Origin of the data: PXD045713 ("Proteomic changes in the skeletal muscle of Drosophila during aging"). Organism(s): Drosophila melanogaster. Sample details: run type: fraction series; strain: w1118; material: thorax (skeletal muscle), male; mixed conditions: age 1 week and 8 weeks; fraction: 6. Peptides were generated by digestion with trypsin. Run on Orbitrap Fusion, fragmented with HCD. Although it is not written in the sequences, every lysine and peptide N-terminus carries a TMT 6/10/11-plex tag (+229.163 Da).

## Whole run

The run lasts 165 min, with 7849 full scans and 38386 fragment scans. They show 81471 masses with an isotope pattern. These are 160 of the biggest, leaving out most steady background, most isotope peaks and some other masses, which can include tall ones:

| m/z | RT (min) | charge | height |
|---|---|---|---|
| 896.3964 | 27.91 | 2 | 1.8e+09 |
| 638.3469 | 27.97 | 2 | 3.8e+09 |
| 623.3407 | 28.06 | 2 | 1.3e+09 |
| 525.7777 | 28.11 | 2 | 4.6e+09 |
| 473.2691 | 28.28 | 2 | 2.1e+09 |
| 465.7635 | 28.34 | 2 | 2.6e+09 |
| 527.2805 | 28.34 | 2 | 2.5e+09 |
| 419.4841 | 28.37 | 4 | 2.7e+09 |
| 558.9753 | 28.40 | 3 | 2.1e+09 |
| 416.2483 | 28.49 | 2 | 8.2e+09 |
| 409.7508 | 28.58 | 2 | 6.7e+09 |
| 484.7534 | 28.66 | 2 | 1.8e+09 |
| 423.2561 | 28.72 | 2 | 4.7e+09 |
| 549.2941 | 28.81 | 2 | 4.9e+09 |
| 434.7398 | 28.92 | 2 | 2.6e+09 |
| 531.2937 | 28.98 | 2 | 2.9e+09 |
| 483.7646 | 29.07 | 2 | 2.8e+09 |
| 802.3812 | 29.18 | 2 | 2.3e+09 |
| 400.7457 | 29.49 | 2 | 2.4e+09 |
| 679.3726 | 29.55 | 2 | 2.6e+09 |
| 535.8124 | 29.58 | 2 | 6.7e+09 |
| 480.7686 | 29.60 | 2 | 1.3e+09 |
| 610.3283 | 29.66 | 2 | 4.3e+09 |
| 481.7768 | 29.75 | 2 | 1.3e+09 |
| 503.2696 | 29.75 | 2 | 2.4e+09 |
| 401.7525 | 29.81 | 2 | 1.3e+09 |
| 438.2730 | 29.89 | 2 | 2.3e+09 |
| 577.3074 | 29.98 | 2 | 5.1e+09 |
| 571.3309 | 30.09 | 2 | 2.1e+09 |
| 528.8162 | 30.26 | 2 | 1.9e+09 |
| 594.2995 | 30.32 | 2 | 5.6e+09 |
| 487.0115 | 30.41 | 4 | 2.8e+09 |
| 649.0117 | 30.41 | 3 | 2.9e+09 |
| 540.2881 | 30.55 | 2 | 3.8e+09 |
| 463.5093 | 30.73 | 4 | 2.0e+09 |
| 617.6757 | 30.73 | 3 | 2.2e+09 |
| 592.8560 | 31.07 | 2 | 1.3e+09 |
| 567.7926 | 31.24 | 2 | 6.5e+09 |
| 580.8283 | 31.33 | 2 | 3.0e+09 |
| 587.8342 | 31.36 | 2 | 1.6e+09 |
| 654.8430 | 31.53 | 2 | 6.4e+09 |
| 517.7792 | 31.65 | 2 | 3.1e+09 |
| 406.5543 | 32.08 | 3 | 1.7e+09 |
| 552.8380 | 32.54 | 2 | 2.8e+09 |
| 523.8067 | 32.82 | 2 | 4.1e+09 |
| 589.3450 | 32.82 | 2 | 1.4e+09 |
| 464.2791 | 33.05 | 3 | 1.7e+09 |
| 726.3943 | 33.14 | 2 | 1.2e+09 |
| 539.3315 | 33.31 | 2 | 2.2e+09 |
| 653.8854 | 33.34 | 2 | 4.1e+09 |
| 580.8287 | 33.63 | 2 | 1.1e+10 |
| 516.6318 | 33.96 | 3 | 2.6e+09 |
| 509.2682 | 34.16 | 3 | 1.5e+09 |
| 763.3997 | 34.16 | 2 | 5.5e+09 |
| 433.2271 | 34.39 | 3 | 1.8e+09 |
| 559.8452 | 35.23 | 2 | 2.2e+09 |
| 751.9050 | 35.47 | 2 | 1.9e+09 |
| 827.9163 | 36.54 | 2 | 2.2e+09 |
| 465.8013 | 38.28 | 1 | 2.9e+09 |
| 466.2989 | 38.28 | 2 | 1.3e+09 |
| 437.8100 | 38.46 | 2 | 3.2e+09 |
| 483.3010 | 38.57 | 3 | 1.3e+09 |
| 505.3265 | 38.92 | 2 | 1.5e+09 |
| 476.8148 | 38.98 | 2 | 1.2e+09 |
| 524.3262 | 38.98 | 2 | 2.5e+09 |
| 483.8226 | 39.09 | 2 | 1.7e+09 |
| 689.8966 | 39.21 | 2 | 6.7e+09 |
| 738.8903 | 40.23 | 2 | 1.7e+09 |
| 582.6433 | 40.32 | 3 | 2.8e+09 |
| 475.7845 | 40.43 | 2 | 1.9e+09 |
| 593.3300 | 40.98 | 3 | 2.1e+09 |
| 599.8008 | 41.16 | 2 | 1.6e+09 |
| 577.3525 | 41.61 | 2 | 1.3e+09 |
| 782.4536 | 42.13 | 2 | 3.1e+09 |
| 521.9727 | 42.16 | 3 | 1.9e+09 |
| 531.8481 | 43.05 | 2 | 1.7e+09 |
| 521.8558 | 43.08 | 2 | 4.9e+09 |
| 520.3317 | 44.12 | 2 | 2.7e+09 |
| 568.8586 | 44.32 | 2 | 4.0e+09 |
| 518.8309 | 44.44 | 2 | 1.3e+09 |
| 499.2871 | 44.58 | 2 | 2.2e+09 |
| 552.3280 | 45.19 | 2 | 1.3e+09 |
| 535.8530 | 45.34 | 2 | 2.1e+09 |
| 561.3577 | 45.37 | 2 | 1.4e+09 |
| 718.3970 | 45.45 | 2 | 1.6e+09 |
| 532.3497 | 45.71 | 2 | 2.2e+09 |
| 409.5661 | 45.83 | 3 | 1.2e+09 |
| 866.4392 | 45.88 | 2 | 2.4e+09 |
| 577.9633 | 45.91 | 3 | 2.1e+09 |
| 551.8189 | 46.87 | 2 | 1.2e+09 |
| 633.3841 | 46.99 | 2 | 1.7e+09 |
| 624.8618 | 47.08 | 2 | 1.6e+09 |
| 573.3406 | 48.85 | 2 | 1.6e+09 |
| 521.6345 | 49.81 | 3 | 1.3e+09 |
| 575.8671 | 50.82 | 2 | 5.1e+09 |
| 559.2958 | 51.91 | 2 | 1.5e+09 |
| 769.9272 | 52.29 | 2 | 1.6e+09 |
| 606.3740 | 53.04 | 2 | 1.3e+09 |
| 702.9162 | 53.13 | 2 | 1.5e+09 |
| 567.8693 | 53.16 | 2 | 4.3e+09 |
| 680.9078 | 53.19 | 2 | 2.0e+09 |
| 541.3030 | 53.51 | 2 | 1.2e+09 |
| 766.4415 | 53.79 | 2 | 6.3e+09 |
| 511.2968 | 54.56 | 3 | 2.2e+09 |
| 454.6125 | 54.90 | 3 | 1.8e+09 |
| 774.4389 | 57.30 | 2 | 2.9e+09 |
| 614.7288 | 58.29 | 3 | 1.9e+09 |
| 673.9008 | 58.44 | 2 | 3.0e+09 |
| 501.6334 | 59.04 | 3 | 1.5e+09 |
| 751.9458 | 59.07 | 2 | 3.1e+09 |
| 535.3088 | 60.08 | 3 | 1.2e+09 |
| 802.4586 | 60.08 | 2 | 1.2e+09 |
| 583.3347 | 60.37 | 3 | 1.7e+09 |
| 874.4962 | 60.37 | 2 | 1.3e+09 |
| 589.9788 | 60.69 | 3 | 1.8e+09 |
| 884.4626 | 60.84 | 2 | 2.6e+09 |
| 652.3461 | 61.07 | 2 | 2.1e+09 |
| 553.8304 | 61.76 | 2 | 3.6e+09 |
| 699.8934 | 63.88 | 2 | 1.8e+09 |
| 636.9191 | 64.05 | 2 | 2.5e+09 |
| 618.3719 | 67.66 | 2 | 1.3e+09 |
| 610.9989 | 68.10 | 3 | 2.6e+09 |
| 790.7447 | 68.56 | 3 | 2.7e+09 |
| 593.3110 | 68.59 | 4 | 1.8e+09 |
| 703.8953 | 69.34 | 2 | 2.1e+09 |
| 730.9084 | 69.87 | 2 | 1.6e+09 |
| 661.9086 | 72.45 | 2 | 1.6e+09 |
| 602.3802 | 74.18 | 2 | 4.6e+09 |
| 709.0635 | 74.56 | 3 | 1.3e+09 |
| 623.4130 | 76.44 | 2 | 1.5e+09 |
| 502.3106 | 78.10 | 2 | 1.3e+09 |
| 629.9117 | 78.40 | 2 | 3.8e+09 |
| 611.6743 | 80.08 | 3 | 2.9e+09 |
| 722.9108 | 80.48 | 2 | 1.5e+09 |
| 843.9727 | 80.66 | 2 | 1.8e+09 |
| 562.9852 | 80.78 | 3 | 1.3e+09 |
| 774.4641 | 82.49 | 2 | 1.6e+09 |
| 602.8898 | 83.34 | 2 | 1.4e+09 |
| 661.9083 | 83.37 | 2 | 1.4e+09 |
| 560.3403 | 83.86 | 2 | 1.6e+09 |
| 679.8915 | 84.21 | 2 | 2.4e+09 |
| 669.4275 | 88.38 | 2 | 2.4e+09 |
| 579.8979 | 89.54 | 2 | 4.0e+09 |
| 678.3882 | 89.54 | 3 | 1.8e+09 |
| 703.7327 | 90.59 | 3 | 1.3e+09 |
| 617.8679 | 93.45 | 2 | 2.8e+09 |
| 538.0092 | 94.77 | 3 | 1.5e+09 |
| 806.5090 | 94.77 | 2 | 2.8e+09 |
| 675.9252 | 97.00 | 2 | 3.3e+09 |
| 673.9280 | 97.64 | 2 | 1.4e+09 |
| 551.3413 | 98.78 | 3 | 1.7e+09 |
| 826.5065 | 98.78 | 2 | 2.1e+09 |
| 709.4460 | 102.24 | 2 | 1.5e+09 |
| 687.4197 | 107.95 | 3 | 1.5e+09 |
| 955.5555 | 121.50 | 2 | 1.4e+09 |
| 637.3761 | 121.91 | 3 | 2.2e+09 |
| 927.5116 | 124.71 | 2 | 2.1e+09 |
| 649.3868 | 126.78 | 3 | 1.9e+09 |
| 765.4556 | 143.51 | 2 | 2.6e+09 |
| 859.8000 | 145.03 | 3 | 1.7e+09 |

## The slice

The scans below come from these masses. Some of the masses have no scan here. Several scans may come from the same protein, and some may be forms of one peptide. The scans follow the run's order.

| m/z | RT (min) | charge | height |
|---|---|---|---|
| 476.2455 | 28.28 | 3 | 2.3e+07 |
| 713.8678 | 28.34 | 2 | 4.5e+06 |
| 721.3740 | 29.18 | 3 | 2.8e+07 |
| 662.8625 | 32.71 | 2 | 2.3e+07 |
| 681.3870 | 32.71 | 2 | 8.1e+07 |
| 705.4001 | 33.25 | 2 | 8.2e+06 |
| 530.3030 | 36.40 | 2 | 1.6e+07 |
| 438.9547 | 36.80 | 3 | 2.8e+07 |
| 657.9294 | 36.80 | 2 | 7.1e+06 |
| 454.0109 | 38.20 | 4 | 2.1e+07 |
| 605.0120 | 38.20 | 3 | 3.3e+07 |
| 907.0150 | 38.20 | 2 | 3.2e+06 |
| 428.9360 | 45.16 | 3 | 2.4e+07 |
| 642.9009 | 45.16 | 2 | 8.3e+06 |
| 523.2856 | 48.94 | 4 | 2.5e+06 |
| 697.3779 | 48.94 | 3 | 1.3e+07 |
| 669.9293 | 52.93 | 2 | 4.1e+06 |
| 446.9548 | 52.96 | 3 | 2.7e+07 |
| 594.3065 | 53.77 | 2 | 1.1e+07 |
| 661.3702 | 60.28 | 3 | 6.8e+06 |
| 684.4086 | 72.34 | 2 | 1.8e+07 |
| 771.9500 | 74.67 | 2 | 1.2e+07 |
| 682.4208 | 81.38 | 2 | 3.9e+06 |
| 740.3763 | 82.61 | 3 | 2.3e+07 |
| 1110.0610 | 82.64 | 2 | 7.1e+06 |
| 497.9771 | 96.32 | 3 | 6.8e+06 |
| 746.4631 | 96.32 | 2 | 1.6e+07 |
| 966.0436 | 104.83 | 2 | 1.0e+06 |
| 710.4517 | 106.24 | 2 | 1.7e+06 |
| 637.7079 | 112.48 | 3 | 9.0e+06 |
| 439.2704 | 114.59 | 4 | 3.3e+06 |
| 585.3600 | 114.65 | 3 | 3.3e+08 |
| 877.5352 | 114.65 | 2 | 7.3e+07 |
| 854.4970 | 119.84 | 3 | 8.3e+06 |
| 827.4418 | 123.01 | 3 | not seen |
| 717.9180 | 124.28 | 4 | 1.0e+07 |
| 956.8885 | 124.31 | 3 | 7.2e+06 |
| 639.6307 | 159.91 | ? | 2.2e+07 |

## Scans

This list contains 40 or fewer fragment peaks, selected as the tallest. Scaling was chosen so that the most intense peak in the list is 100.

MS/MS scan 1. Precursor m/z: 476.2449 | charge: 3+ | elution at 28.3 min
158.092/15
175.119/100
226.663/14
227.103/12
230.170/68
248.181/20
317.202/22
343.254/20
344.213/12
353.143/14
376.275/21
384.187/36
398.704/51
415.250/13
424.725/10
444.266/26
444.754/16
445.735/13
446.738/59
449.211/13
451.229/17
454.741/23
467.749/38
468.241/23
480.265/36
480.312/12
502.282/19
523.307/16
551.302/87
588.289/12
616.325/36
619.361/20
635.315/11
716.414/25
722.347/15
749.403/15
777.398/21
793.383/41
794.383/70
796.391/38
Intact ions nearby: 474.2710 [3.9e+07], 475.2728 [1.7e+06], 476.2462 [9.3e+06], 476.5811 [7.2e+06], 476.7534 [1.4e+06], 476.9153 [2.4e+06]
Peak assignments:
y1	175.119
y3	451.229
y4	588.289
b1	343.254
b2	480.312
y1-NH3	158.092
tag ion	230.170
Candidate sequences:
#1 LHTEEHFER: 90%

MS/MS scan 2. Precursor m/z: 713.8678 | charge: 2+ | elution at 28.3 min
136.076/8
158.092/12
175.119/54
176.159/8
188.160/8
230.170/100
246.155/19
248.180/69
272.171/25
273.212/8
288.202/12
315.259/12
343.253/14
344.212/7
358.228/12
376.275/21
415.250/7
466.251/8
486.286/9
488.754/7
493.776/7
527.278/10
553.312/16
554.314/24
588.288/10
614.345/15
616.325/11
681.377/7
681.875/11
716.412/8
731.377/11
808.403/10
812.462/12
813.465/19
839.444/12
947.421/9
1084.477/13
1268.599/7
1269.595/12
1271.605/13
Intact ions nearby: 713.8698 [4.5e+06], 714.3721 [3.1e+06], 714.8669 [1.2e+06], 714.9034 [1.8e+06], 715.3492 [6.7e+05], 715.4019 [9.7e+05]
The same neutral mass as scan 1, at another charge and at about the same time. Shared peaks include that scan's b1, y1 and y4.
Peak assignments:
y1	175.119
y4	588.288
y7	947.421
y8	1084.477
b1	343.253
b5	839.444
b6^2+	488.754
y1-NH3	158.092
a1	315.259
tag ion	230.170
Candidate sequences:
#1 LHTEEHFER: 99%

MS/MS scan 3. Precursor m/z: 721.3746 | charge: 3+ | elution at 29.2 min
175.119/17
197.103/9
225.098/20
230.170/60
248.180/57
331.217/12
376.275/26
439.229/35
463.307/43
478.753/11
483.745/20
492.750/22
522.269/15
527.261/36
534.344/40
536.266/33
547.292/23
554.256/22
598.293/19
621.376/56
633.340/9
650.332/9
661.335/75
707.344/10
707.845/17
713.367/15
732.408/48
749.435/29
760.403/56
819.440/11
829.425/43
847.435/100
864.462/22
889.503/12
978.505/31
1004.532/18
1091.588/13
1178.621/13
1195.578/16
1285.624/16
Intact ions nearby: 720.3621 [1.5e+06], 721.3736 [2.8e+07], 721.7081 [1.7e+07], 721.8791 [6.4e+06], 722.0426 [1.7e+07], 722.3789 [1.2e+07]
Peak assignments:
y1	376.275
y2	463.307
y3	534.344
y4	621.376
y5	749.435
y6	864.462
y7	978.505
y8	1091.588
y9	1178.621
b1	331.217
b3	547.292
b4	661.335
b5	760.403
b6	847.435
b7^2+	492.750
b8^2+	536.266
b11^2+	707.344
y5-NH3	732.408
b6-H2O	829.425
b7-H2O^2+	483.745
b8-H2O^2+	527.261
a4	633.340
a6	819.440
int. SH-CO	197.103
int. SH	225.098
tag ion	230.170
Candidate sequences:
#1 TSENVSHSLNDQSASK: 99%

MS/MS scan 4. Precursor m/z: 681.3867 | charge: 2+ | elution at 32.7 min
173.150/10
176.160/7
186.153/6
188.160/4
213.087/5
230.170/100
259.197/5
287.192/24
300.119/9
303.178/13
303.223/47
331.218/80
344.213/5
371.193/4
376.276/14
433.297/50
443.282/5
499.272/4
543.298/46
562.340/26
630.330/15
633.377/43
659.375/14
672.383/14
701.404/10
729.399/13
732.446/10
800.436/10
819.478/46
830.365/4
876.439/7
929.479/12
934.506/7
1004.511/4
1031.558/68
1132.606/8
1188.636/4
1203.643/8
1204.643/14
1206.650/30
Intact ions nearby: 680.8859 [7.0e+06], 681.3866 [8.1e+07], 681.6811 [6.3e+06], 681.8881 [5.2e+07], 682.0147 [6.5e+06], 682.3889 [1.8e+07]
Peak assignments:
y1	376.276
y2	433.297
y3	562.340
y4	633.377
y5	732.446
y6	819.478
y7	934.506
y8	1031.558
b1	331.218
b3	543.298
b4	630.330
b5	729.399
b6	800.436
b7	929.479
a1	303.223
a5	701.404
p-H2O^2+	672.383
int. PD	213.087
int. PDS	300.119
tag ion	230.170
Candidate sequences:
#1 TPDSVAEGK: 99%

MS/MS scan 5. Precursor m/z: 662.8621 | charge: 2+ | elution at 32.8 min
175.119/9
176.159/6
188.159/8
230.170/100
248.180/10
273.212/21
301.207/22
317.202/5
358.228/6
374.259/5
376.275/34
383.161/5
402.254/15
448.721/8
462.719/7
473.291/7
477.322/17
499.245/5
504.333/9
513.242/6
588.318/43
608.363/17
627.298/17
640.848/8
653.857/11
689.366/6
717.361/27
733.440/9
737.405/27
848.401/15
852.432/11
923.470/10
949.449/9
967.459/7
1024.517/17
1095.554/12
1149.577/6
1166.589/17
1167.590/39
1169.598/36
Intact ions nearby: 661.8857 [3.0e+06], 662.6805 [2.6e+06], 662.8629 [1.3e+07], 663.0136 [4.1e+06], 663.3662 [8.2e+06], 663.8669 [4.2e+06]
Peak assignments:
y1	376.275
y2	477.322
y3	608.363
y4	737.405
y5	852.432
y6	923.470
y7	1024.517
b1	301.207
b2	402.254
b3	473.291
b4	588.318
b5	717.361
b6	848.401
b7	949.449
a1	273.212
a2	374.259
a5	689.366
p-H2O^2+	653.857
tag ion	230.170
Candidate sequences:
#1 ATADEMTK: 99%

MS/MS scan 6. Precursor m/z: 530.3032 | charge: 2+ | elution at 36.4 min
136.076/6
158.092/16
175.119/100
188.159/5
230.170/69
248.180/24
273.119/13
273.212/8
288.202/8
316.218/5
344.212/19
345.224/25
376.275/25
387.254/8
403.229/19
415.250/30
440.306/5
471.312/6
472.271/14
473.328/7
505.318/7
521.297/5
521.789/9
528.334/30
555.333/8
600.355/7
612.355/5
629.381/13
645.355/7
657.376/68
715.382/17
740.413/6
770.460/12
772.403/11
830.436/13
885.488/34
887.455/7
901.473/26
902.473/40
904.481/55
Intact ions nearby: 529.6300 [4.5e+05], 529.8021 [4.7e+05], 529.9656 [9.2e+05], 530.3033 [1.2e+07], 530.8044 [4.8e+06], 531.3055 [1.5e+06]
Peak assignments:
y1	175.119
y3	403.229
y5	645.355
b1	344.212
b2	415.250
b3	528.334
b4	657.376
b5	770.460
b6	885.488
y1-NH3	158.092
y2-NH3	273.119
a1	316.218
a2	387.254
a4	629.381
p-H2O^2+	521.297
p-NH3^2+	521.789
tag ion	230.170
Candidate sequences:
#1 NALEIDR: 75%

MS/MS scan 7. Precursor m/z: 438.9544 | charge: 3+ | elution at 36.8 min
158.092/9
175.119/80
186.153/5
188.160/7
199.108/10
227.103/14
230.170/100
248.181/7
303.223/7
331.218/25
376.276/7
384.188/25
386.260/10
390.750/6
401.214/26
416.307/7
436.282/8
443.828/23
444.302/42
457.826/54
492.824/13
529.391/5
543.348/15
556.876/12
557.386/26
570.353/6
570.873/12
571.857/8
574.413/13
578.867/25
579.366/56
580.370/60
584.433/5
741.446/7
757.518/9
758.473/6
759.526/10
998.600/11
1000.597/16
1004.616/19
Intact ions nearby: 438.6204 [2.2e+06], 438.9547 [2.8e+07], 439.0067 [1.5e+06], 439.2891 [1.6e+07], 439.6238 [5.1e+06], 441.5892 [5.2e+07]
Peak assignments:
y1	175.119
y3	401.214
y4	758.473
y5^2+	436.282
y6^2+	492.824
b1	331.218
b2	444.302
b3	557.386
b4^2+	457.826
b6^2+	570.873
y1-NH3	158.092
y3-NH3	384.188
y4-NH3	741.446
a1	303.223
a2	416.307
a3	529.391
int. PE-CO	199.108
int. PE	227.103
int. LIK	584.433
tag ion	230.170
Candidate sequences:
#1 TLIKPER: 99%

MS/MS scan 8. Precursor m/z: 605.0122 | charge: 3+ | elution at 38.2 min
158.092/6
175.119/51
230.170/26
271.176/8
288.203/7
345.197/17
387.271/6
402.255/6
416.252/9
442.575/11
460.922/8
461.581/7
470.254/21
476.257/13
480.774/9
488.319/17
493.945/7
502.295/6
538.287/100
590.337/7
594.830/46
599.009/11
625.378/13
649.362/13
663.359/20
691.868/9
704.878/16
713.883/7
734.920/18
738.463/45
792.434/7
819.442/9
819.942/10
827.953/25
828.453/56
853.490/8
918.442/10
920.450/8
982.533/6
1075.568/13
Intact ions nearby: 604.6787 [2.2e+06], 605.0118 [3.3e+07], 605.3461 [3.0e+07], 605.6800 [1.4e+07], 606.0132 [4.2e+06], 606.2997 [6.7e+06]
Peak assignments:
y1	175.119
y2	288.203
y3	387.271
y4	488.319
y5	625.378
y6	738.463
y7	853.490
y8	982.533
y10^2+	734.920
b1	345.197
b3^2+	416.252
b4^2+	480.774
b5	1075.568
b5^2+	538.287
b6^2+	594.830
b7^2+	663.359
b8^2+	713.883
y1-NH3	158.092
y2-NH3	271.176
b8-H2O^2+	704.878
p-H2O^3+	599.009
tag ion	230.170
Candidate sequences:
#1 DKEEDLHTVLR: 99%

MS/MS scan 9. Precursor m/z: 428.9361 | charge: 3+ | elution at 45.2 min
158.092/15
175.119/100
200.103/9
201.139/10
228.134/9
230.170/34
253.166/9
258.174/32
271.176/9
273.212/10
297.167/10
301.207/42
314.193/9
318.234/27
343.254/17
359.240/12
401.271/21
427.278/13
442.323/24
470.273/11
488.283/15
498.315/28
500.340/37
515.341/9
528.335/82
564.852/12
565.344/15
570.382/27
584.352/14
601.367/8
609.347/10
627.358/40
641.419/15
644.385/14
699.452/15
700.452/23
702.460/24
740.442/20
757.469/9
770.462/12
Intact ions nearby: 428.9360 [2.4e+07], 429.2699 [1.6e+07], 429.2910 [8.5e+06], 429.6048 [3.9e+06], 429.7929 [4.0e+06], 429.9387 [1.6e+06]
Peak assignments:
y1	175.119
y4	515.341
y4^2+	258.174
y5	644.385
y6	757.469
b1	301.207
b3	528.335
b4	641.419
b5	770.462
y1-NH3	158.092
y2-NH3	314.193
y3-NH3	427.278
y4-NH3	498.315
y5-NH3	627.358
y6-NH3	740.442
a1	273.212
a2	401.271
a3	500.340
int. QV	228.134
int. EALR	470.273
tag ion	230.170
Candidate sequences:
#1 AQVIEALRR: 99%

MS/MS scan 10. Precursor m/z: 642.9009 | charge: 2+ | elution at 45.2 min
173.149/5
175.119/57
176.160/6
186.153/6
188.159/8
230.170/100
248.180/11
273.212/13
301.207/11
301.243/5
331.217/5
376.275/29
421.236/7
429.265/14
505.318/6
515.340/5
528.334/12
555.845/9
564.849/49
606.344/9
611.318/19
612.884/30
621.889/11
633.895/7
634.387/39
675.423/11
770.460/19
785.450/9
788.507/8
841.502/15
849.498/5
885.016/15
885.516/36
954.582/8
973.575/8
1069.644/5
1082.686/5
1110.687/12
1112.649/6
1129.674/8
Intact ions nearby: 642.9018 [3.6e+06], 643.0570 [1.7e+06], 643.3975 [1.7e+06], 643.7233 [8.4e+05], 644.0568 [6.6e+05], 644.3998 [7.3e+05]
The same neutral mass as scan 9, at another charge and at about the same time. Recurring here: that scan's b1, b3, b5, y1 and y4.
Peak assignments:
y1	175.119
y2	331.217
y4	515.340
b1	301.207
b2	429.265
b3	528.334
b5	770.460
b6	841.502
b7	954.582
b8	1110.687
b8^2+	555.845
a1	273.212
a8	1082.686
p-H2O^2+	633.895
p-NH3^2+	634.387
tag ion	230.170
Candidate sequences:
#1 AQVIEALRR: 99%

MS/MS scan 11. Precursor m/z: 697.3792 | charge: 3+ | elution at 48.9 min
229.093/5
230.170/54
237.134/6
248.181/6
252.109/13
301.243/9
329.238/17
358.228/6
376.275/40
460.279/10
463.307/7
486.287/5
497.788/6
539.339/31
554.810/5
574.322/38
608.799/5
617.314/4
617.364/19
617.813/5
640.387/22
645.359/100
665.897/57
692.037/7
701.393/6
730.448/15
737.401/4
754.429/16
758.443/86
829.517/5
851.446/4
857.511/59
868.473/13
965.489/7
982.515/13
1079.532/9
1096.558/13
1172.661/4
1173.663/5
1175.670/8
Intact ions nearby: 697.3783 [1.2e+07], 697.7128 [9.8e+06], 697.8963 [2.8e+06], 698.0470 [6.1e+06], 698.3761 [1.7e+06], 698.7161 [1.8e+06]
Peak assignments:
y1	376.275
y2	539.339
y3	640.387
y4	754.429
y5	868.473
y6	982.515
y7	1096.558
y8^2+	617.314
b1	329.238
b2	460.279
b3	574.322
b4	645.359
b5	758.443
b6	857.511
b7^2+	497.788
b8^2+	554.810
y4-NH3	737.401
y5-NH3	851.446
y6-NH3	965.489
y7-NH3	1079.532
y8-NH3^2+	608.799
a1	301.243
a4	617.364
a5	730.448
a6	829.517
int. NN	229.093
int. VH	237.134
int. HN	252.109
tag ion	230.170
y8^2+ iso1	617.813
Candidate sequences:
#1 VMNAIVHNNNNTYK: 99%

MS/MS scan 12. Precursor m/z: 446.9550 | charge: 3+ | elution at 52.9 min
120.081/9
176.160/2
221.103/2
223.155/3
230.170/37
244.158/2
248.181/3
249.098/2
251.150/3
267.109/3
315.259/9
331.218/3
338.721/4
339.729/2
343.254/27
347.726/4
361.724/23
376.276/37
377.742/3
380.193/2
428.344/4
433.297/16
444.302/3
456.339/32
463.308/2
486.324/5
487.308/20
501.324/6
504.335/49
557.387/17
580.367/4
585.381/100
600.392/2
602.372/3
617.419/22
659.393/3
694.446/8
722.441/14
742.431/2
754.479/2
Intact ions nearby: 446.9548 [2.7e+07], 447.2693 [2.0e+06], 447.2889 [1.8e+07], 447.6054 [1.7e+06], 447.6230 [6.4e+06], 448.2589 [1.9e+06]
Peak assignments:
y1	376.276
y2	504.335
y3	617.419
y4	754.479
y4^2+	377.742
b1	343.254
b2	456.339
b3	585.381
b4	722.441
b4^2+	361.724
y2-H2O	486.324
y2-NH3	487.308
y2-NH3^2+	244.158
y3-NH3	600.392
a1	315.259
a2	428.344
a3	557.387
a4	694.446
int. HL-CO	223.155
int. EH-H2O	249.098
int. HL	251.150
int. EH	267.109
int. LEH	380.193
tag ion	230.170
Candidate sequences:
#1 LLEHLQK: 99%

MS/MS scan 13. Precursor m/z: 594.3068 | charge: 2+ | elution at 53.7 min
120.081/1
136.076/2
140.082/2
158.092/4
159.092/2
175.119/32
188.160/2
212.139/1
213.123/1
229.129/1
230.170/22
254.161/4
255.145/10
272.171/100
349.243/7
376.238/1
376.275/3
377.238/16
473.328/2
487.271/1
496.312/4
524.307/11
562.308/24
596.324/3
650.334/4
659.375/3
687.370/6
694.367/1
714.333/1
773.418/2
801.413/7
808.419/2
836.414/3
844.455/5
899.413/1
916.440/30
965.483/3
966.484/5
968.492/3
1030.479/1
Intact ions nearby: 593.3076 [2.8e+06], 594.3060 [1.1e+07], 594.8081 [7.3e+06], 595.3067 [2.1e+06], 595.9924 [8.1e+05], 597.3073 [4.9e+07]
Peak assignments:
y1	175.119
y2	272.171
b1	377.238
b2	524.307
b3	687.370
b4	801.413
b5	916.440
y1-NH3	158.092
y2-H2O	254.161
y2-NH3	255.145
b5-NH3	899.413
a1	349.243
a2	496.312
a3	659.375
a4	773.418
imm F	120.081
imm Y	136.076
tag ion	230.170
Candidate sequences:
#1 FFYNDPR: 99%

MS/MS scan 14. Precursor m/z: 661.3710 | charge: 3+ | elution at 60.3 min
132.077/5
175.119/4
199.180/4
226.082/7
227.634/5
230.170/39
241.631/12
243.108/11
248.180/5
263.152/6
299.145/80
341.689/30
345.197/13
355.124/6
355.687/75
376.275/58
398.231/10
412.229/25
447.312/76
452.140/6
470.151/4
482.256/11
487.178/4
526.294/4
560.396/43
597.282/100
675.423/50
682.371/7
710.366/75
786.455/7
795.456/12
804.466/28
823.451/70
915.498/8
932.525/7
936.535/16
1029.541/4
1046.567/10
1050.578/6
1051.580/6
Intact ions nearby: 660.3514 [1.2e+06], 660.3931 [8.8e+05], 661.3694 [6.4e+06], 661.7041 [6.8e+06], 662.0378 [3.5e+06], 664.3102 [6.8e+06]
Peak assignments:
y1	376.275
y2	447.312
y3	560.396
y4	675.423
y5	804.466
y6	932.525
y7	1046.567
b1	345.197
b2	482.256
b2^2+	241.631
b3	597.282
b3^2+	299.145
b4	710.366
b4^2+	355.687
b5	823.451
b5^2+	412.229
b6	936.535
b7	1050.578
y5-H2O	786.455
y6-NH3	915.498
y7-NH3	1029.541
a4	682.371
a5	795.456
int. NQ	243.108
int. NQED	487.178
tag ion	230.170
b7 iso1	1051.580
Candidate sequences:
#1 DHDLLINQEDLAK: 99%

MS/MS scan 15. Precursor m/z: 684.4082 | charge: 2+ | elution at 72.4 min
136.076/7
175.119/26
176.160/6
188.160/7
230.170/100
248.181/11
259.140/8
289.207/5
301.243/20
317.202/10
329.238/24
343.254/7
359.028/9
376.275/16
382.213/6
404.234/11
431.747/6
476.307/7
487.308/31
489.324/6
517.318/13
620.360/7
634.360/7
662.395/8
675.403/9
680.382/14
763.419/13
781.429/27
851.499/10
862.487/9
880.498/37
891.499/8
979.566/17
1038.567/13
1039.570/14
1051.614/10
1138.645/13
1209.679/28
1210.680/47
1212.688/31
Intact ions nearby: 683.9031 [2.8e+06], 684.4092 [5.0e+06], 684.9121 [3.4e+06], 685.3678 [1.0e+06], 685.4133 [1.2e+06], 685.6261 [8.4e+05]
Peak assignments:
y1	175.119
y7	851.499
y9	1051.614
b1	317.202
b2	404.234
b3	517.318
b4	680.382
b5	781.429
b6	880.498
b7	979.566
y2-NH3	259.140
b5-H2O	763.419
b6-H2O	862.487
a1	289.207
a3	489.324
p-H2O^2+	675.403
imm Y	136.076
tag ion	230.170
Candidate sequences:
#1 SSIYTVVLTR: 99%

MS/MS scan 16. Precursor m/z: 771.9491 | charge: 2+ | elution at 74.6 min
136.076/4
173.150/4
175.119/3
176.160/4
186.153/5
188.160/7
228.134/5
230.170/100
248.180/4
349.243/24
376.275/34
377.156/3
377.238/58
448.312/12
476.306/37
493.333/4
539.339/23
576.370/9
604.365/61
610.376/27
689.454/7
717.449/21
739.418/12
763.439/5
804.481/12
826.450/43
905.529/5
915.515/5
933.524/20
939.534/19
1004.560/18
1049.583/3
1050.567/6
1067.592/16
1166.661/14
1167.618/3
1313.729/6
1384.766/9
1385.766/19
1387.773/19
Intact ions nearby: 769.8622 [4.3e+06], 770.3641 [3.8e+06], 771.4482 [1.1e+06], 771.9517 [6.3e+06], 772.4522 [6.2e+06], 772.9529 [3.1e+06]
Peak assignments:
y1	376.275
y2	539.339
y3	610.376
y4	739.418
y5	826.450
y6	939.534
y7	1067.592
y8	1166.661
b1	377.238
b2	476.306
b3	604.365
b4	717.449
b5	804.481
b6	933.524
b7	1004.560
b8	1167.618
y7-H2O	1049.583
y7-NH3	1050.567
b6-H2O	915.515
a1	349.243
a2	448.312
a3	576.370
a4	689.454
a6	905.529
p-NH3^2+	763.439
int. VQ	228.134
imm Y	136.076
tag ion	230.170
Candidate sequences:
#1 FVQISEAYK: 99%

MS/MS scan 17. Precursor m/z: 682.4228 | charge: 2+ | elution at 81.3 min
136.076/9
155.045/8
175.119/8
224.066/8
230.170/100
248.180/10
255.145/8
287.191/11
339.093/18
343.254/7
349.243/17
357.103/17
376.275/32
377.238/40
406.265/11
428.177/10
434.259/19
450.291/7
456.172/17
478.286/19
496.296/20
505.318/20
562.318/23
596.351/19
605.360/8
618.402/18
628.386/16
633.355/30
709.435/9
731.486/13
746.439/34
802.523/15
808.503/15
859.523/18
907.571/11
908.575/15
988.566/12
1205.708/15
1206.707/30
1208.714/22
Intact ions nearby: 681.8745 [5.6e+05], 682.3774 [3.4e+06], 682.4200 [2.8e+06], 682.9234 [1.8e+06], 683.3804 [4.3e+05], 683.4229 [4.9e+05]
Peak assignments:
y1	376.275
y2	505.318
y3	618.402
y4	731.486
y5	802.523
b1	287.191
b2	434.259
b3	562.318
b4	633.355
b5	746.439
b6	859.523
b7	988.566
a2	406.265
a4	605.360
tag ion	230.170
Candidate sequences:
#1 GFQALIEK: 99%

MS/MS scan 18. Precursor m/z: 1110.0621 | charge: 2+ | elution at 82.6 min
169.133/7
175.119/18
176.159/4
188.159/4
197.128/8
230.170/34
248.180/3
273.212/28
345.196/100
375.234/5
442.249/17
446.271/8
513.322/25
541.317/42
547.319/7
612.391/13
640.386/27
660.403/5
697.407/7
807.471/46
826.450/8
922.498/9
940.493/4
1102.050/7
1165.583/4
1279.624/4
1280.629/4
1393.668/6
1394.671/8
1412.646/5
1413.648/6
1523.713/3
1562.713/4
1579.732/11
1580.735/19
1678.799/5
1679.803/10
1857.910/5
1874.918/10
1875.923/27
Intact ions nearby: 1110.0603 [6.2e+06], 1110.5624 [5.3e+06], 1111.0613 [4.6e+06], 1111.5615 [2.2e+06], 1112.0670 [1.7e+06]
Peak assignments:
y1	175.119
y3	375.234
y4	446.271
y5	547.319
y6	660.403
y7	807.471
y8	922.498
y10	1165.583
y11	1279.624
y12	1393.668
y14	1579.732
y15	1678.799
y17	1874.918
b1	345.196
b2	442.249
b3	541.317
b4	640.386
b5	697.407
b6	826.450
b7	940.493
b11	1412.646
y14-NH3	1562.713
y17-NH3	1857.910
a3	513.322
a4	612.391
int. PV-CO	169.133
int. PV	197.128
tag ion	230.170
y11 iso1	1280.629
y12 iso1	1394.671
b11 iso1	1413.648
y14 iso1	1580.735
y15 iso1	1679.803
Candidate sequences:
#1 DPVVGENNNEDFLTASLR: 99%

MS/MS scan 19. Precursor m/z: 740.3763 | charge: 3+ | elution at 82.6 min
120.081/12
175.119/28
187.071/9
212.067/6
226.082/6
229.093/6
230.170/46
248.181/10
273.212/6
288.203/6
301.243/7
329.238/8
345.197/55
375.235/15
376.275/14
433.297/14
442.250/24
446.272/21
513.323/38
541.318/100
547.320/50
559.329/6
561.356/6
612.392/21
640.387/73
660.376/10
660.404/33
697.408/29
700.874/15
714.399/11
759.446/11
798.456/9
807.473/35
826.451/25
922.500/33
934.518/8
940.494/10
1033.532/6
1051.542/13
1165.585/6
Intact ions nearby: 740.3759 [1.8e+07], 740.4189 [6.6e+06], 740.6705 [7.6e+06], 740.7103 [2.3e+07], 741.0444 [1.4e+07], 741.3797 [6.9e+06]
Same neutral mass as scan 18, in a different charge state and at about the same time. The peaks in common include scan 18's y1, y3, y4, y5, y6, y7, y8 and y10.
Peak assignments:
y1	175.119
y2	288.203
y3	375.235
y4	446.272
y5	547.320
y6	660.404
y7	807.473
y8	922.500
y9	1051.542
y10	1165.585
b1	345.197
b2	442.250
b3	541.318
b4	640.387
b5	697.408
b6	826.451
b7	940.494
y9-H2O	1033.532
a3	513.323
a4	612.392
a6	798.456
int. GE	187.071
int. NN	229.093
imm F	120.081
tag ion	230.170
Candidate sequences:
#1 DPVVGENNNEDFLTASLR: 99%

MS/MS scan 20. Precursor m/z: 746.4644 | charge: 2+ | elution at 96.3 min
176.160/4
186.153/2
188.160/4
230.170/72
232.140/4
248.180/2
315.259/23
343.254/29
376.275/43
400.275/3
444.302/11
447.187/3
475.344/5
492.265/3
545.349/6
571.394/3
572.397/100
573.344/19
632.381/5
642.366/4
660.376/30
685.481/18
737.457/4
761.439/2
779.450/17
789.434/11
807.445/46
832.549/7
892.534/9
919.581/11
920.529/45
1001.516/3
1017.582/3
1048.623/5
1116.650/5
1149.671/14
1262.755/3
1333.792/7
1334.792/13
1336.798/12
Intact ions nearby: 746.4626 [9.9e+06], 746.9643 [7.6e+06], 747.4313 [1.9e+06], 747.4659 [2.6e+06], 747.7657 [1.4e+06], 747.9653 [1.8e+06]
Peak assignments:
y1	376.275
y2	475.344
y3	572.397
y4	685.481
y5	832.549
y6	919.581
y7	1048.623
y8	1149.671
b1	343.254
b2	444.302
b3	573.344
b4	660.376
b5	807.445
b6	920.529
b7	1017.582
b8	1116.650
b4-H2O	642.366
b5-H2O	789.434
a1	315.259
a3	545.349
a4	632.381
a5	779.450
a6	892.534
p-H2O^2+	737.457
tag ion	230.170
Candidate sequences:
#1 ITESFLPVK: 99%

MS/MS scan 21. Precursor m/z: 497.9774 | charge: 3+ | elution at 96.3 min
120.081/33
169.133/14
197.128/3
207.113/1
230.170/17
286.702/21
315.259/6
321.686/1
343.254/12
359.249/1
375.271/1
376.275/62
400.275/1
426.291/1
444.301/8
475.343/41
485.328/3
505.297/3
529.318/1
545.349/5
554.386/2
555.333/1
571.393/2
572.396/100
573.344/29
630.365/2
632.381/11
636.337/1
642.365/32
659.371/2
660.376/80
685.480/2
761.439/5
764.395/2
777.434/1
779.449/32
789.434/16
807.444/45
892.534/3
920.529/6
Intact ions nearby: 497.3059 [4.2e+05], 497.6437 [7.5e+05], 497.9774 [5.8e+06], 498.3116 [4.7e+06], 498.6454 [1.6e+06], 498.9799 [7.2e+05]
Same neutral mass as scan 20, at another charge and at about the same time. Shared peaks include that scan's b3, b4, b5, b6, y1, y2, y3 and y4.
Peak assignments:
y1	376.275
y2	475.343
y3	572.396
y3^2+	286.702
y4	685.480
b1	343.254
b2	444.301
b3	573.344
b4	660.376
b5	807.444
b6	920.529
y1-NH3	359.249
y3-H2O	554.386
b2-H2O	426.291
b3-H2O	555.333
b4-H2O	642.365
b5-H2O	789.434
a1	315.259
a3	545.349
a4	632.381
a5	779.449
a6	892.534
int. PV-CO	169.133
int. PV	197.128
imm F	120.081
tag ion	230.170
Candidate sequences:
#1 ITESFLPVK: 99%

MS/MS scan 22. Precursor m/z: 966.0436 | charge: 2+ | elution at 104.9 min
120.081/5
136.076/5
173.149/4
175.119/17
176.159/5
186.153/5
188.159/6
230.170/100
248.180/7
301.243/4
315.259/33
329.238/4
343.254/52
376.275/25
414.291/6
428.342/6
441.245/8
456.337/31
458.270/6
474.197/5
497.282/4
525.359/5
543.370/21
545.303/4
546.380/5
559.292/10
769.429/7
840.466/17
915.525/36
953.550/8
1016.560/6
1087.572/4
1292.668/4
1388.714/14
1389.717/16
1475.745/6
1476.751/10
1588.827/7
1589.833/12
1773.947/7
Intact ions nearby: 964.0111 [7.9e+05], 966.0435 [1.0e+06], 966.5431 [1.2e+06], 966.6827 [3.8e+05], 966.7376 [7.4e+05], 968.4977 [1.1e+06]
Peak assignments:
y1	175.119
y4	458.270
y5	545.303
y9	915.525
y11	1087.572
y14	1388.714
y15	1475.745
y16	1588.827
b1	343.254
b2	456.337
b3	543.370
b8	1016.560
y4-NH3	441.245
b3-H2O	525.359
a1	315.259
a2	428.342
int. PGFGD	474.197
imm F	120.081
tag ion	230.170
y14 iso1	1389.717
y15 iso1	1476.751
y16 iso1	1589.833
Candidate sequences:
#1 IISPGFGDGLSISPSVR: 99%

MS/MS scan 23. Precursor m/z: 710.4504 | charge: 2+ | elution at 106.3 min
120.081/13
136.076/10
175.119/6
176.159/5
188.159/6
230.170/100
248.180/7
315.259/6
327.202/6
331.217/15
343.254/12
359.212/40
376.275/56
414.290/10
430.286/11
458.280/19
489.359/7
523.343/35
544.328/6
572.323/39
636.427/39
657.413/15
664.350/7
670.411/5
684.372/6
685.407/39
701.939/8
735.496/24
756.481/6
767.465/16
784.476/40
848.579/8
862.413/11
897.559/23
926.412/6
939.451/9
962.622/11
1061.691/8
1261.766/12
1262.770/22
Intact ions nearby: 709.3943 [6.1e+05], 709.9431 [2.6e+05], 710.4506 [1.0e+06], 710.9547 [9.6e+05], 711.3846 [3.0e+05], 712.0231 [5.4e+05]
Peak assignments:
y1	376.275
y2	523.343
y3	636.427
y4	735.496
y5	848.579
y6	962.622
y7	1061.691
b1	359.212
b2	458.280
b3	572.323
b4	685.407
b5	784.476
b6	897.559
a1	331.217
a2	430.286
a3	544.328
a4	657.413
a5	756.481
p-NH3^2+	701.939
int. VNL	327.202
imm F	120.081
tag ion	230.170
Candidate sequences:
#1 EVNLVLFK: 99%

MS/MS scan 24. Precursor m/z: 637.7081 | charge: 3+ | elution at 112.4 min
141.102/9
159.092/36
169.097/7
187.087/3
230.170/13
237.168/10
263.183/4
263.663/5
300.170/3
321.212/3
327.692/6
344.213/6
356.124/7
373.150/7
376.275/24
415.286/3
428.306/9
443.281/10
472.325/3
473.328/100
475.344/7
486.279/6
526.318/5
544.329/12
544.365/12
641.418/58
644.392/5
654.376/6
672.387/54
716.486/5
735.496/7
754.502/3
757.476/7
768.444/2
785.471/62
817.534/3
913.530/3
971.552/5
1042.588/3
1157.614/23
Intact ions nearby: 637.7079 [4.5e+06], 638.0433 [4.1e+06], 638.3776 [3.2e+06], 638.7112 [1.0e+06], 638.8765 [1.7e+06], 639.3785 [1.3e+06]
Peak assignments:
y1	376.275
y2	473.328
y2^2+	237.168
y3	544.365
y4	641.418
y4^2+	321.212
y5	754.502
b1	344.213
b2	443.281
b3	544.329
b4	672.387
b5	785.471
b6	971.552
b7	1042.588
b8	1157.614
b3-H2O	526.318
b4-H2O	654.376
b5-NH3	768.444
a2	415.286
a4	644.392
a5	757.476
int. PA-CO	141.102
int. PA	169.097
int. LW	300.170
int. WAD	373.150
imm W	159.092
tag ion	230.170
Candidate sequences:
#1 NVTQLWADLPAPK: 99%

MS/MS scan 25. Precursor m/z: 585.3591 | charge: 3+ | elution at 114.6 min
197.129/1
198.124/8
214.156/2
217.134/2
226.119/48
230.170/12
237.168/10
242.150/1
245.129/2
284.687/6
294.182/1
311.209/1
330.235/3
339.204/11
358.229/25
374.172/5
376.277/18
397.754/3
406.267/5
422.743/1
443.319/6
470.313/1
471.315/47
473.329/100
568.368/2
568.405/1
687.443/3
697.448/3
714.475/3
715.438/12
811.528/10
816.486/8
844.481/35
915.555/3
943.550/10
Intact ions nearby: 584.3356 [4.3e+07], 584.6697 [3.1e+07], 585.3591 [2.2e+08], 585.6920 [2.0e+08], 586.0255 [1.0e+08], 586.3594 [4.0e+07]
Peak assignments:
y1	376.277
y2	473.329
y2^2+	237.168
y4	714.475
y5	811.528
y5^2+	406.267
b1	358.229
b2	471.315
b3	568.368
b4	715.438
b5	844.481
b6	943.550
y3-H2O	568.405
y4-NH3	697.448
y5-NH3^2+	397.754
a1	330.235
a2	443.319
a4	687.443
a5	816.486
a6	915.555
int. VP	197.129
int. PQ-CO	198.124
int. QL-CO	214.156
int. PF-CO	217.134
int. PQ	226.119
int. QL	242.150
int. PF	245.129
int. PQL	339.204
int. PFE	374.172
tag ion	230.170
Candidate sequences:
#1 QLPFEVPQLPK: 99%

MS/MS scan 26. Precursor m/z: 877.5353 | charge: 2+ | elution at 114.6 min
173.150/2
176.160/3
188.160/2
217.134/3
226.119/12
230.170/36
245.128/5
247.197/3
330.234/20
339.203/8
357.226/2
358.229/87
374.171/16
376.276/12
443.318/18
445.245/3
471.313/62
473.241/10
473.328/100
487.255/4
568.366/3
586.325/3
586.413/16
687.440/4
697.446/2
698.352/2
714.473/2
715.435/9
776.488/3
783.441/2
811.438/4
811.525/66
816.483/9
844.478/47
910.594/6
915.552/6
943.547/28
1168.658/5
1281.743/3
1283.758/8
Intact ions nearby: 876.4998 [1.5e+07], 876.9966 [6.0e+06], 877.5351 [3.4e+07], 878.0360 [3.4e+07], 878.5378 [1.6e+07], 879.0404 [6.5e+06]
Same neutral mass as scan 25, at another charge and at about the same time. Recurring here: scan 25's b3, b4, b5, b6, y1, y2, y4 and y5.
Peak assignments:
y1	376.276
y2	473.328
y3	586.413
y4	714.473
y5	811.525
y6	910.594
y9	1283.758
b1	358.229
b2	471.313
b3	568.366
b4	715.435
b5	844.478
b6	943.547
b8	1168.658
b9	1281.743
y4-NH3	697.446
a1	330.234
a2	443.318
a4	687.440
a5	816.483
a6	915.552
int. PF-CO	217.134
int. PQ	226.119
int. PF	245.128
int. PQL	339.203
int. PFE	374.171
int. PFEV	473.241
int. LPFE	487.255
int. PFEVPQ	698.352
tag ion	230.170
Candidate sequences:
#1 QLPFEVPQLPK: 99%

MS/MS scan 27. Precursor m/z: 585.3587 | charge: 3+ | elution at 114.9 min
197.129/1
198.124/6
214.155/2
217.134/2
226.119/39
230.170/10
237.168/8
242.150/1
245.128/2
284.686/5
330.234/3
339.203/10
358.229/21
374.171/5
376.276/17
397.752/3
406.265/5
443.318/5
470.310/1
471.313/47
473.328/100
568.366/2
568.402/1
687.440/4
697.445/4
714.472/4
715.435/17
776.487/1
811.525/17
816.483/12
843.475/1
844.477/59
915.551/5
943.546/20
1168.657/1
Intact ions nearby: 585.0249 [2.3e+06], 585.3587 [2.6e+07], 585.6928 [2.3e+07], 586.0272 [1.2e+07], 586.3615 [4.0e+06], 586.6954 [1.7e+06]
The same precursor as scan 25 and at about the same time. Shared peaks include scan 25's b5, b6, y1, y2, y2^2+, y4, y5 and y5^2+.
Peak assignments:
y1	376.276
y2	473.328
y2^2+	237.168
y4	714.472
y5	811.525
y5^2+	406.265
b1	358.229
b2	471.313
b3	568.366
b4	715.435
b5	844.477
b6	943.546
b8	1168.657
y3-H2O	568.402
y4-NH3	697.445
y5-NH3^2+	397.752
a1	330.234
a2	443.318
a4	687.440
a5	816.483
a6	915.551
int. VP	197.129
int. PQ-CO	198.124
int. QL-CO	214.155
int. PF-CO	217.134
int. PQ	226.119
int. QL	242.150
int. PF	245.128
int. PQL	339.203
int. PFE	374.171
tag ion	230.170
Candidate sequences:
#1 QLPFEVPQLPK: 99%

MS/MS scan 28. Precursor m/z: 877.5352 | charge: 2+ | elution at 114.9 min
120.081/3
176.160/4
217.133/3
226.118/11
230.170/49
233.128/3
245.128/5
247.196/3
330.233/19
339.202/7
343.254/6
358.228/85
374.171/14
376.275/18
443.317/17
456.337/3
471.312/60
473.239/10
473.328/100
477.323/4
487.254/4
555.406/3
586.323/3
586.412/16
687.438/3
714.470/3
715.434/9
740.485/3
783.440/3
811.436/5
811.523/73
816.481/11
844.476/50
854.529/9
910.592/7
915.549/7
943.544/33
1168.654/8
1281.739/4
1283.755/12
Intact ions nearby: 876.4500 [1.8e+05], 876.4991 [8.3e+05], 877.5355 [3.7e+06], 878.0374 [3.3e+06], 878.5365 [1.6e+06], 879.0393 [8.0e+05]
The same precursor as scan 26 and at about the same time. The peaks in common include that scan's b9, y1, y2, y3, y4, y5, y6 and y9.
Peak assignments:
y1	376.275
y2	473.328
y3	586.412
y4	714.470
y5	811.523
y6	910.592
y9	1283.755
b1	358.228
b2	471.312
b4	715.434
b5	844.476
b6	943.544
b8	1168.654
b9	1281.739
a1	330.233
a2	443.317
a4	687.438
a5	816.481
a6	915.549
int. PF-CO	217.133
int. PQ	226.118
int. PF	245.128
int. PQL	339.202
int. PFE	374.171
int. PFEV	473.239
int. LPFE	487.254
imm F	120.081
tag ion	230.170
Candidate sequences:
#1 QLPFEVPQLPK: 99%

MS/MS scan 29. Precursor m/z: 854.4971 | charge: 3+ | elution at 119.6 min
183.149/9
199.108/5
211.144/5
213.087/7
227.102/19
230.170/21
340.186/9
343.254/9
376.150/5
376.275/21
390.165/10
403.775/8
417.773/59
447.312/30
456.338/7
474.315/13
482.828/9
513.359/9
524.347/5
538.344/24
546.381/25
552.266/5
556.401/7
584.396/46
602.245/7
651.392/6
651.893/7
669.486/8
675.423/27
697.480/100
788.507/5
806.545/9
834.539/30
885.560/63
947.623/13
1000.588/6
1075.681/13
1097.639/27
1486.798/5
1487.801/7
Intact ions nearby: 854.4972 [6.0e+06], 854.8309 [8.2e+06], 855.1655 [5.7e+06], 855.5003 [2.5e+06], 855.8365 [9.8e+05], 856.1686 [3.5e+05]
Peak assignments:
y1	376.275
y2	447.312
y3	546.381
y4	675.423
y5	788.507
y6	885.560
y7	1000.588
y8	1097.639
y11	1486.798
b1	343.254
b2	456.338
b3	513.359
b4	584.396
b5	697.480
b6	834.539
b6^2+	417.773
b7	947.623
b7^2+	474.315
b8	1075.681
b8^2+	538.344
b10^2+	651.392
a4	556.401
a5	669.486
a6	806.545
int. PI-CO	183.149
int. PE-CO	199.108
int. PI	211.144
int. PD	213.087
int. PE	227.102
int. PIE	340.186
int. YPD	376.150
int. PEY	390.165
int. PDPIE	552.266
int. PEYPD	602.245
tag ion	230.170
b10^2+ iso1	651.893
y11 iso1	1487.801
Candidate sequences:
#1 LLGALHLQPEYPDPIEVAK: 99%

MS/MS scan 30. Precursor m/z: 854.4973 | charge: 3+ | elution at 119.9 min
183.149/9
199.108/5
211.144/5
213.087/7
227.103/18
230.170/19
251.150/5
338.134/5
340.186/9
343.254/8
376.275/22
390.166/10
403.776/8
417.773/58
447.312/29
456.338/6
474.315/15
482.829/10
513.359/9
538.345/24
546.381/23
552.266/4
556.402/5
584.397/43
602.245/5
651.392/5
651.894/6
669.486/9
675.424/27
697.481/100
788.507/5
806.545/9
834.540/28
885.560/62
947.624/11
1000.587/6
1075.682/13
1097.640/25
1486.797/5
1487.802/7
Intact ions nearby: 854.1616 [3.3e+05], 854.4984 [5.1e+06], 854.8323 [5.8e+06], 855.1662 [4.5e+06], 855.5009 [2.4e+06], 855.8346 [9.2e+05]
Same precursor as scan 29 and at about the same time. The peaks in common include scan 29's y2, y3, y4, y5, y6, y7, y8 and y11.
Peak assignments:
y1	376.275
y2	447.312
y3	546.381
y4	675.424
y5	788.507
y6	885.560
y7	1000.587
y8	1097.640
y11	1486.797
b1	343.254
b2	456.338
b3	513.359
b4	584.397
b5	697.481
b6	834.540
b6^2+	417.773
b7	947.624
b7^2+	474.315
b8	1075.682
b8^2+	538.345
b10^2+	651.392
a4	556.402
a5	669.486
a6	806.545
int. PI-CO	183.149
int. PE-CO	199.108
int. PI	211.144
int. PD	213.087
int. PE	227.103
int. LH	251.150
int. PIE	340.186
int. PEY	390.166
int. PDPIE	552.266
int. PEYPD	602.245
tag ion	230.170
b10^2+ iso1	651.894
y11 iso1	1487.802
Candidate sequences:
#1 LLGALHLQPEYPDPIEVAK: 99%

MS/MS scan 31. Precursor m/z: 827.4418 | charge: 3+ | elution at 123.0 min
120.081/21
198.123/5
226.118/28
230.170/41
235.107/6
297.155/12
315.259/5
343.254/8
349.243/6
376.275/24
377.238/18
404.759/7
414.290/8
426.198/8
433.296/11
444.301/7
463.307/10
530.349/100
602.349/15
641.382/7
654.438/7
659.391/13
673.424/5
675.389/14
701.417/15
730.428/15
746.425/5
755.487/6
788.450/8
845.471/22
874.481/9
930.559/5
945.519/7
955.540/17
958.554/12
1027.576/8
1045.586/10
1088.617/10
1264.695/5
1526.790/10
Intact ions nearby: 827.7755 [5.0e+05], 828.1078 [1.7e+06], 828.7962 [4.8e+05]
Peak assignments:
y1	376.275
y2	433.296
y3	530.349
y4	659.391
y5	730.428
y7	955.540
b1	377.238
b3	602.349
b4	701.417
b5	788.450
b6	845.471
b7	958.554
b8	1045.586
y4-H2O	641.382
b8-H2O	1027.576
a1	349.243
a4	673.424
a7	930.559
int. PQ-CO	198.123
int. PQ	226.118
int. SF	235.107
int. PQA	297.155
int. PQAE	426.198
imm F	120.081
tag ion	230.170
Candidate sequences:
#1 FPQVSGISFAFDPQAEPGK: 99%

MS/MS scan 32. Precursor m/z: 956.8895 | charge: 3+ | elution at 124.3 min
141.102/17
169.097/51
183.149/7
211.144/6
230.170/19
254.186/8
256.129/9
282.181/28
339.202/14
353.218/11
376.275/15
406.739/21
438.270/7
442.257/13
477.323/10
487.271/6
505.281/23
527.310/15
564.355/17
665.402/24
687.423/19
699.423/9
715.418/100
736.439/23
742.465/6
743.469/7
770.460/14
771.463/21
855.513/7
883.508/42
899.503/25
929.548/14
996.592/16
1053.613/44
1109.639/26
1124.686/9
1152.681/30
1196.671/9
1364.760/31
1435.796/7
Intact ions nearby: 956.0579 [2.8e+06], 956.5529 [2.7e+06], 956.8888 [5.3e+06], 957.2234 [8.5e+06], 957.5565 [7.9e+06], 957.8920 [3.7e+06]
Peak assignments:
y1	376.275
y2	477.323
y3	564.355
y4	665.402
y5	736.439
y6	899.503
y8	1109.639
y9	1196.671
y11	1364.760
y12	1435.796
b3	505.281
b5	715.418
b7	883.508
b8	996.592
b9	1053.613
b10	1152.681
b3-H2O	487.271
a5	687.423
a7	855.513
a10	1124.686
int. PA-CO	141.102
int. PA	169.097
int. PL-CO	183.149
int. PL	211.144
int. PAS	256.129
int. LPA	282.181
int. PAIG	339.202
int. PAIA	353.218
int. PAIGV	438.270
tag ion	230.170
Candidate sequences:
#1 STSPLPAIGVPAIAPASPIYATSTK: 99%

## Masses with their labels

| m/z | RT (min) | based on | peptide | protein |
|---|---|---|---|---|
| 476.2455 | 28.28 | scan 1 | LHTEEHFER | HDAC6 |
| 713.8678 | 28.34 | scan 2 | LHTEEHFER | HDAC6 |
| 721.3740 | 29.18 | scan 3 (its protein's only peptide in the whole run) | TSENVSHSLNDQSASK | CG10417 (rests on one peptide) |
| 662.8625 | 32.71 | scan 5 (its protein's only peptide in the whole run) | ATADEMTK | HDAC1 (rests on one peptide) |
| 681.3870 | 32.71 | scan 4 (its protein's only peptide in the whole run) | TPDSVAEGK | Fatty acyl-CoA reductase (Q9VG86) (rests on one peptide) |
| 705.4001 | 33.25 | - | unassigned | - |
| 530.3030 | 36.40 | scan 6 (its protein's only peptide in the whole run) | NALEIDR (uncertain) | stw, if the peptide is right (rests on one peptide) |
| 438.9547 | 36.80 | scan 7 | TLIKPER | DnaJ-60 |
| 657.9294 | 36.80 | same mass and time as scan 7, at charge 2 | TLIKPER | DnaJ-60 |
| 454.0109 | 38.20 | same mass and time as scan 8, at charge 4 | DKEEDLHTVLR | HDAC6 |
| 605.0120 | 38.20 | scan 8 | DKEEDLHTVLR | HDAC6 |
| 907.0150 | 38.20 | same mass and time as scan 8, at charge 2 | DKEEDLHTVLR | HDAC6 |
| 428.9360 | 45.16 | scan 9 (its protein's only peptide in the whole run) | AQVIEALRR | RpL10 (rests on one peptide) |
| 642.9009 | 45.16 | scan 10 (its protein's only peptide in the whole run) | AQVIEALRR | RpL10 (rests on one peptide) |
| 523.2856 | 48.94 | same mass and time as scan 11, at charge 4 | VMNAIVHNNNNTYK | GIP |
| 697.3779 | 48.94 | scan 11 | VMNAIVHNNNNTYK | GIP |
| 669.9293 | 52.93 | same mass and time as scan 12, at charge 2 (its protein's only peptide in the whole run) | LLEHLQK | LD12396p (Q95RT3) (rests on one peptide) |
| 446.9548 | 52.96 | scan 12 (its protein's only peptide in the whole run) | LLEHLQK | LD12396p (Q95RT3) (rests on one peptide) |
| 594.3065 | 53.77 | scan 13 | FFYNDPR | HDAC6 |
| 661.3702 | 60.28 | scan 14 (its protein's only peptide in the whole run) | DHDLLINQEDLAK | PR72 (rests on one peptide) |
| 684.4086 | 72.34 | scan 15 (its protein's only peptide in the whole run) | SSIYTVVLTR | RH42907p (Q8IGE3) (rests on one peptide) |
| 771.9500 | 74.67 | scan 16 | FVQISEAYK | DnaJ-60 |
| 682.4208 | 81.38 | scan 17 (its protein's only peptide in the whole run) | GFQALIEK | Mtmr6 (rests on one peptide) |
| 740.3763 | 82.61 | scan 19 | DPVVGENNNEDFLTASLR | HDAC6 |
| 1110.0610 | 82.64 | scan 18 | DPVVGENNNEDFLTASLR | HDAC6 |
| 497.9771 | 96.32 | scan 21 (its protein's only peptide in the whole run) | ITESFLPVK | kuk-RB (rests on one peptide) |
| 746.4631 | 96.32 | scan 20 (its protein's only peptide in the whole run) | ITESFLPVK | kuk-RB (rests on one peptide) |
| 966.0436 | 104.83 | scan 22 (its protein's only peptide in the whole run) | IISPGFGDGLSISPSVR | unk (rests on one peptide) |
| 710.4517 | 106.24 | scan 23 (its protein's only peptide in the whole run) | EVNLVLFK | Ltn1 (rests on one peptide) |
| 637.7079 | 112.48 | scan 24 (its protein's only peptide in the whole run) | NVTQLWADLPAPK | Jheh1 (rests on one peptide) |
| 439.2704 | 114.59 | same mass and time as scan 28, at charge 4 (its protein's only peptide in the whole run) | QLPFEVPQLPK | QIL1 (rests on one peptide) |
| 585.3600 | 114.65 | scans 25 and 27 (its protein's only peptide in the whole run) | QLPFEVPQLPK | QIL1 (rests on one peptide) |
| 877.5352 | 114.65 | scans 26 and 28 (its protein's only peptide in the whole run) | QLPFEVPQLPK | QIL1 (rests on one peptide) |
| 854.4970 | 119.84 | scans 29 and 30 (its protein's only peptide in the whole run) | LLGALHLQPEYPDPIEVAK | GH08048p (Q9V9W4) (rests on one peptide) |
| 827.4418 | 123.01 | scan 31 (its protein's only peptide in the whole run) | FPQVSGISFAFDPQAEPGK | Uncharacterized protein, isoform C (A8DY95) (rests on one peptide) |
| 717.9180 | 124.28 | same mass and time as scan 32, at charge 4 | STSPLPAIGVPAIAPASPIYATSTK | Blistery, isoform A (Q9VHC3) |
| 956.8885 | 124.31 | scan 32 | STSPLPAIGVPAIAPASPIYATSTK | Blistery, isoform A (Q9VHC3) |
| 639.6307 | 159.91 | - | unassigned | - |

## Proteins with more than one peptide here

- Scans 1, 2, 8, 13, 18 and 19: 4 peptides of Protein deacetylase HDAC6 (HDAC6, M9PJN5). These scans cover residues 164-172, 284-290, 475-485 and 904-921 of its 1179 residues.
- Scans 7 and 16: 2 peptides of DnaJ-like protein 60 (DnaJ-60, P92029). These scans cover residues 70-85 of its 217 residues.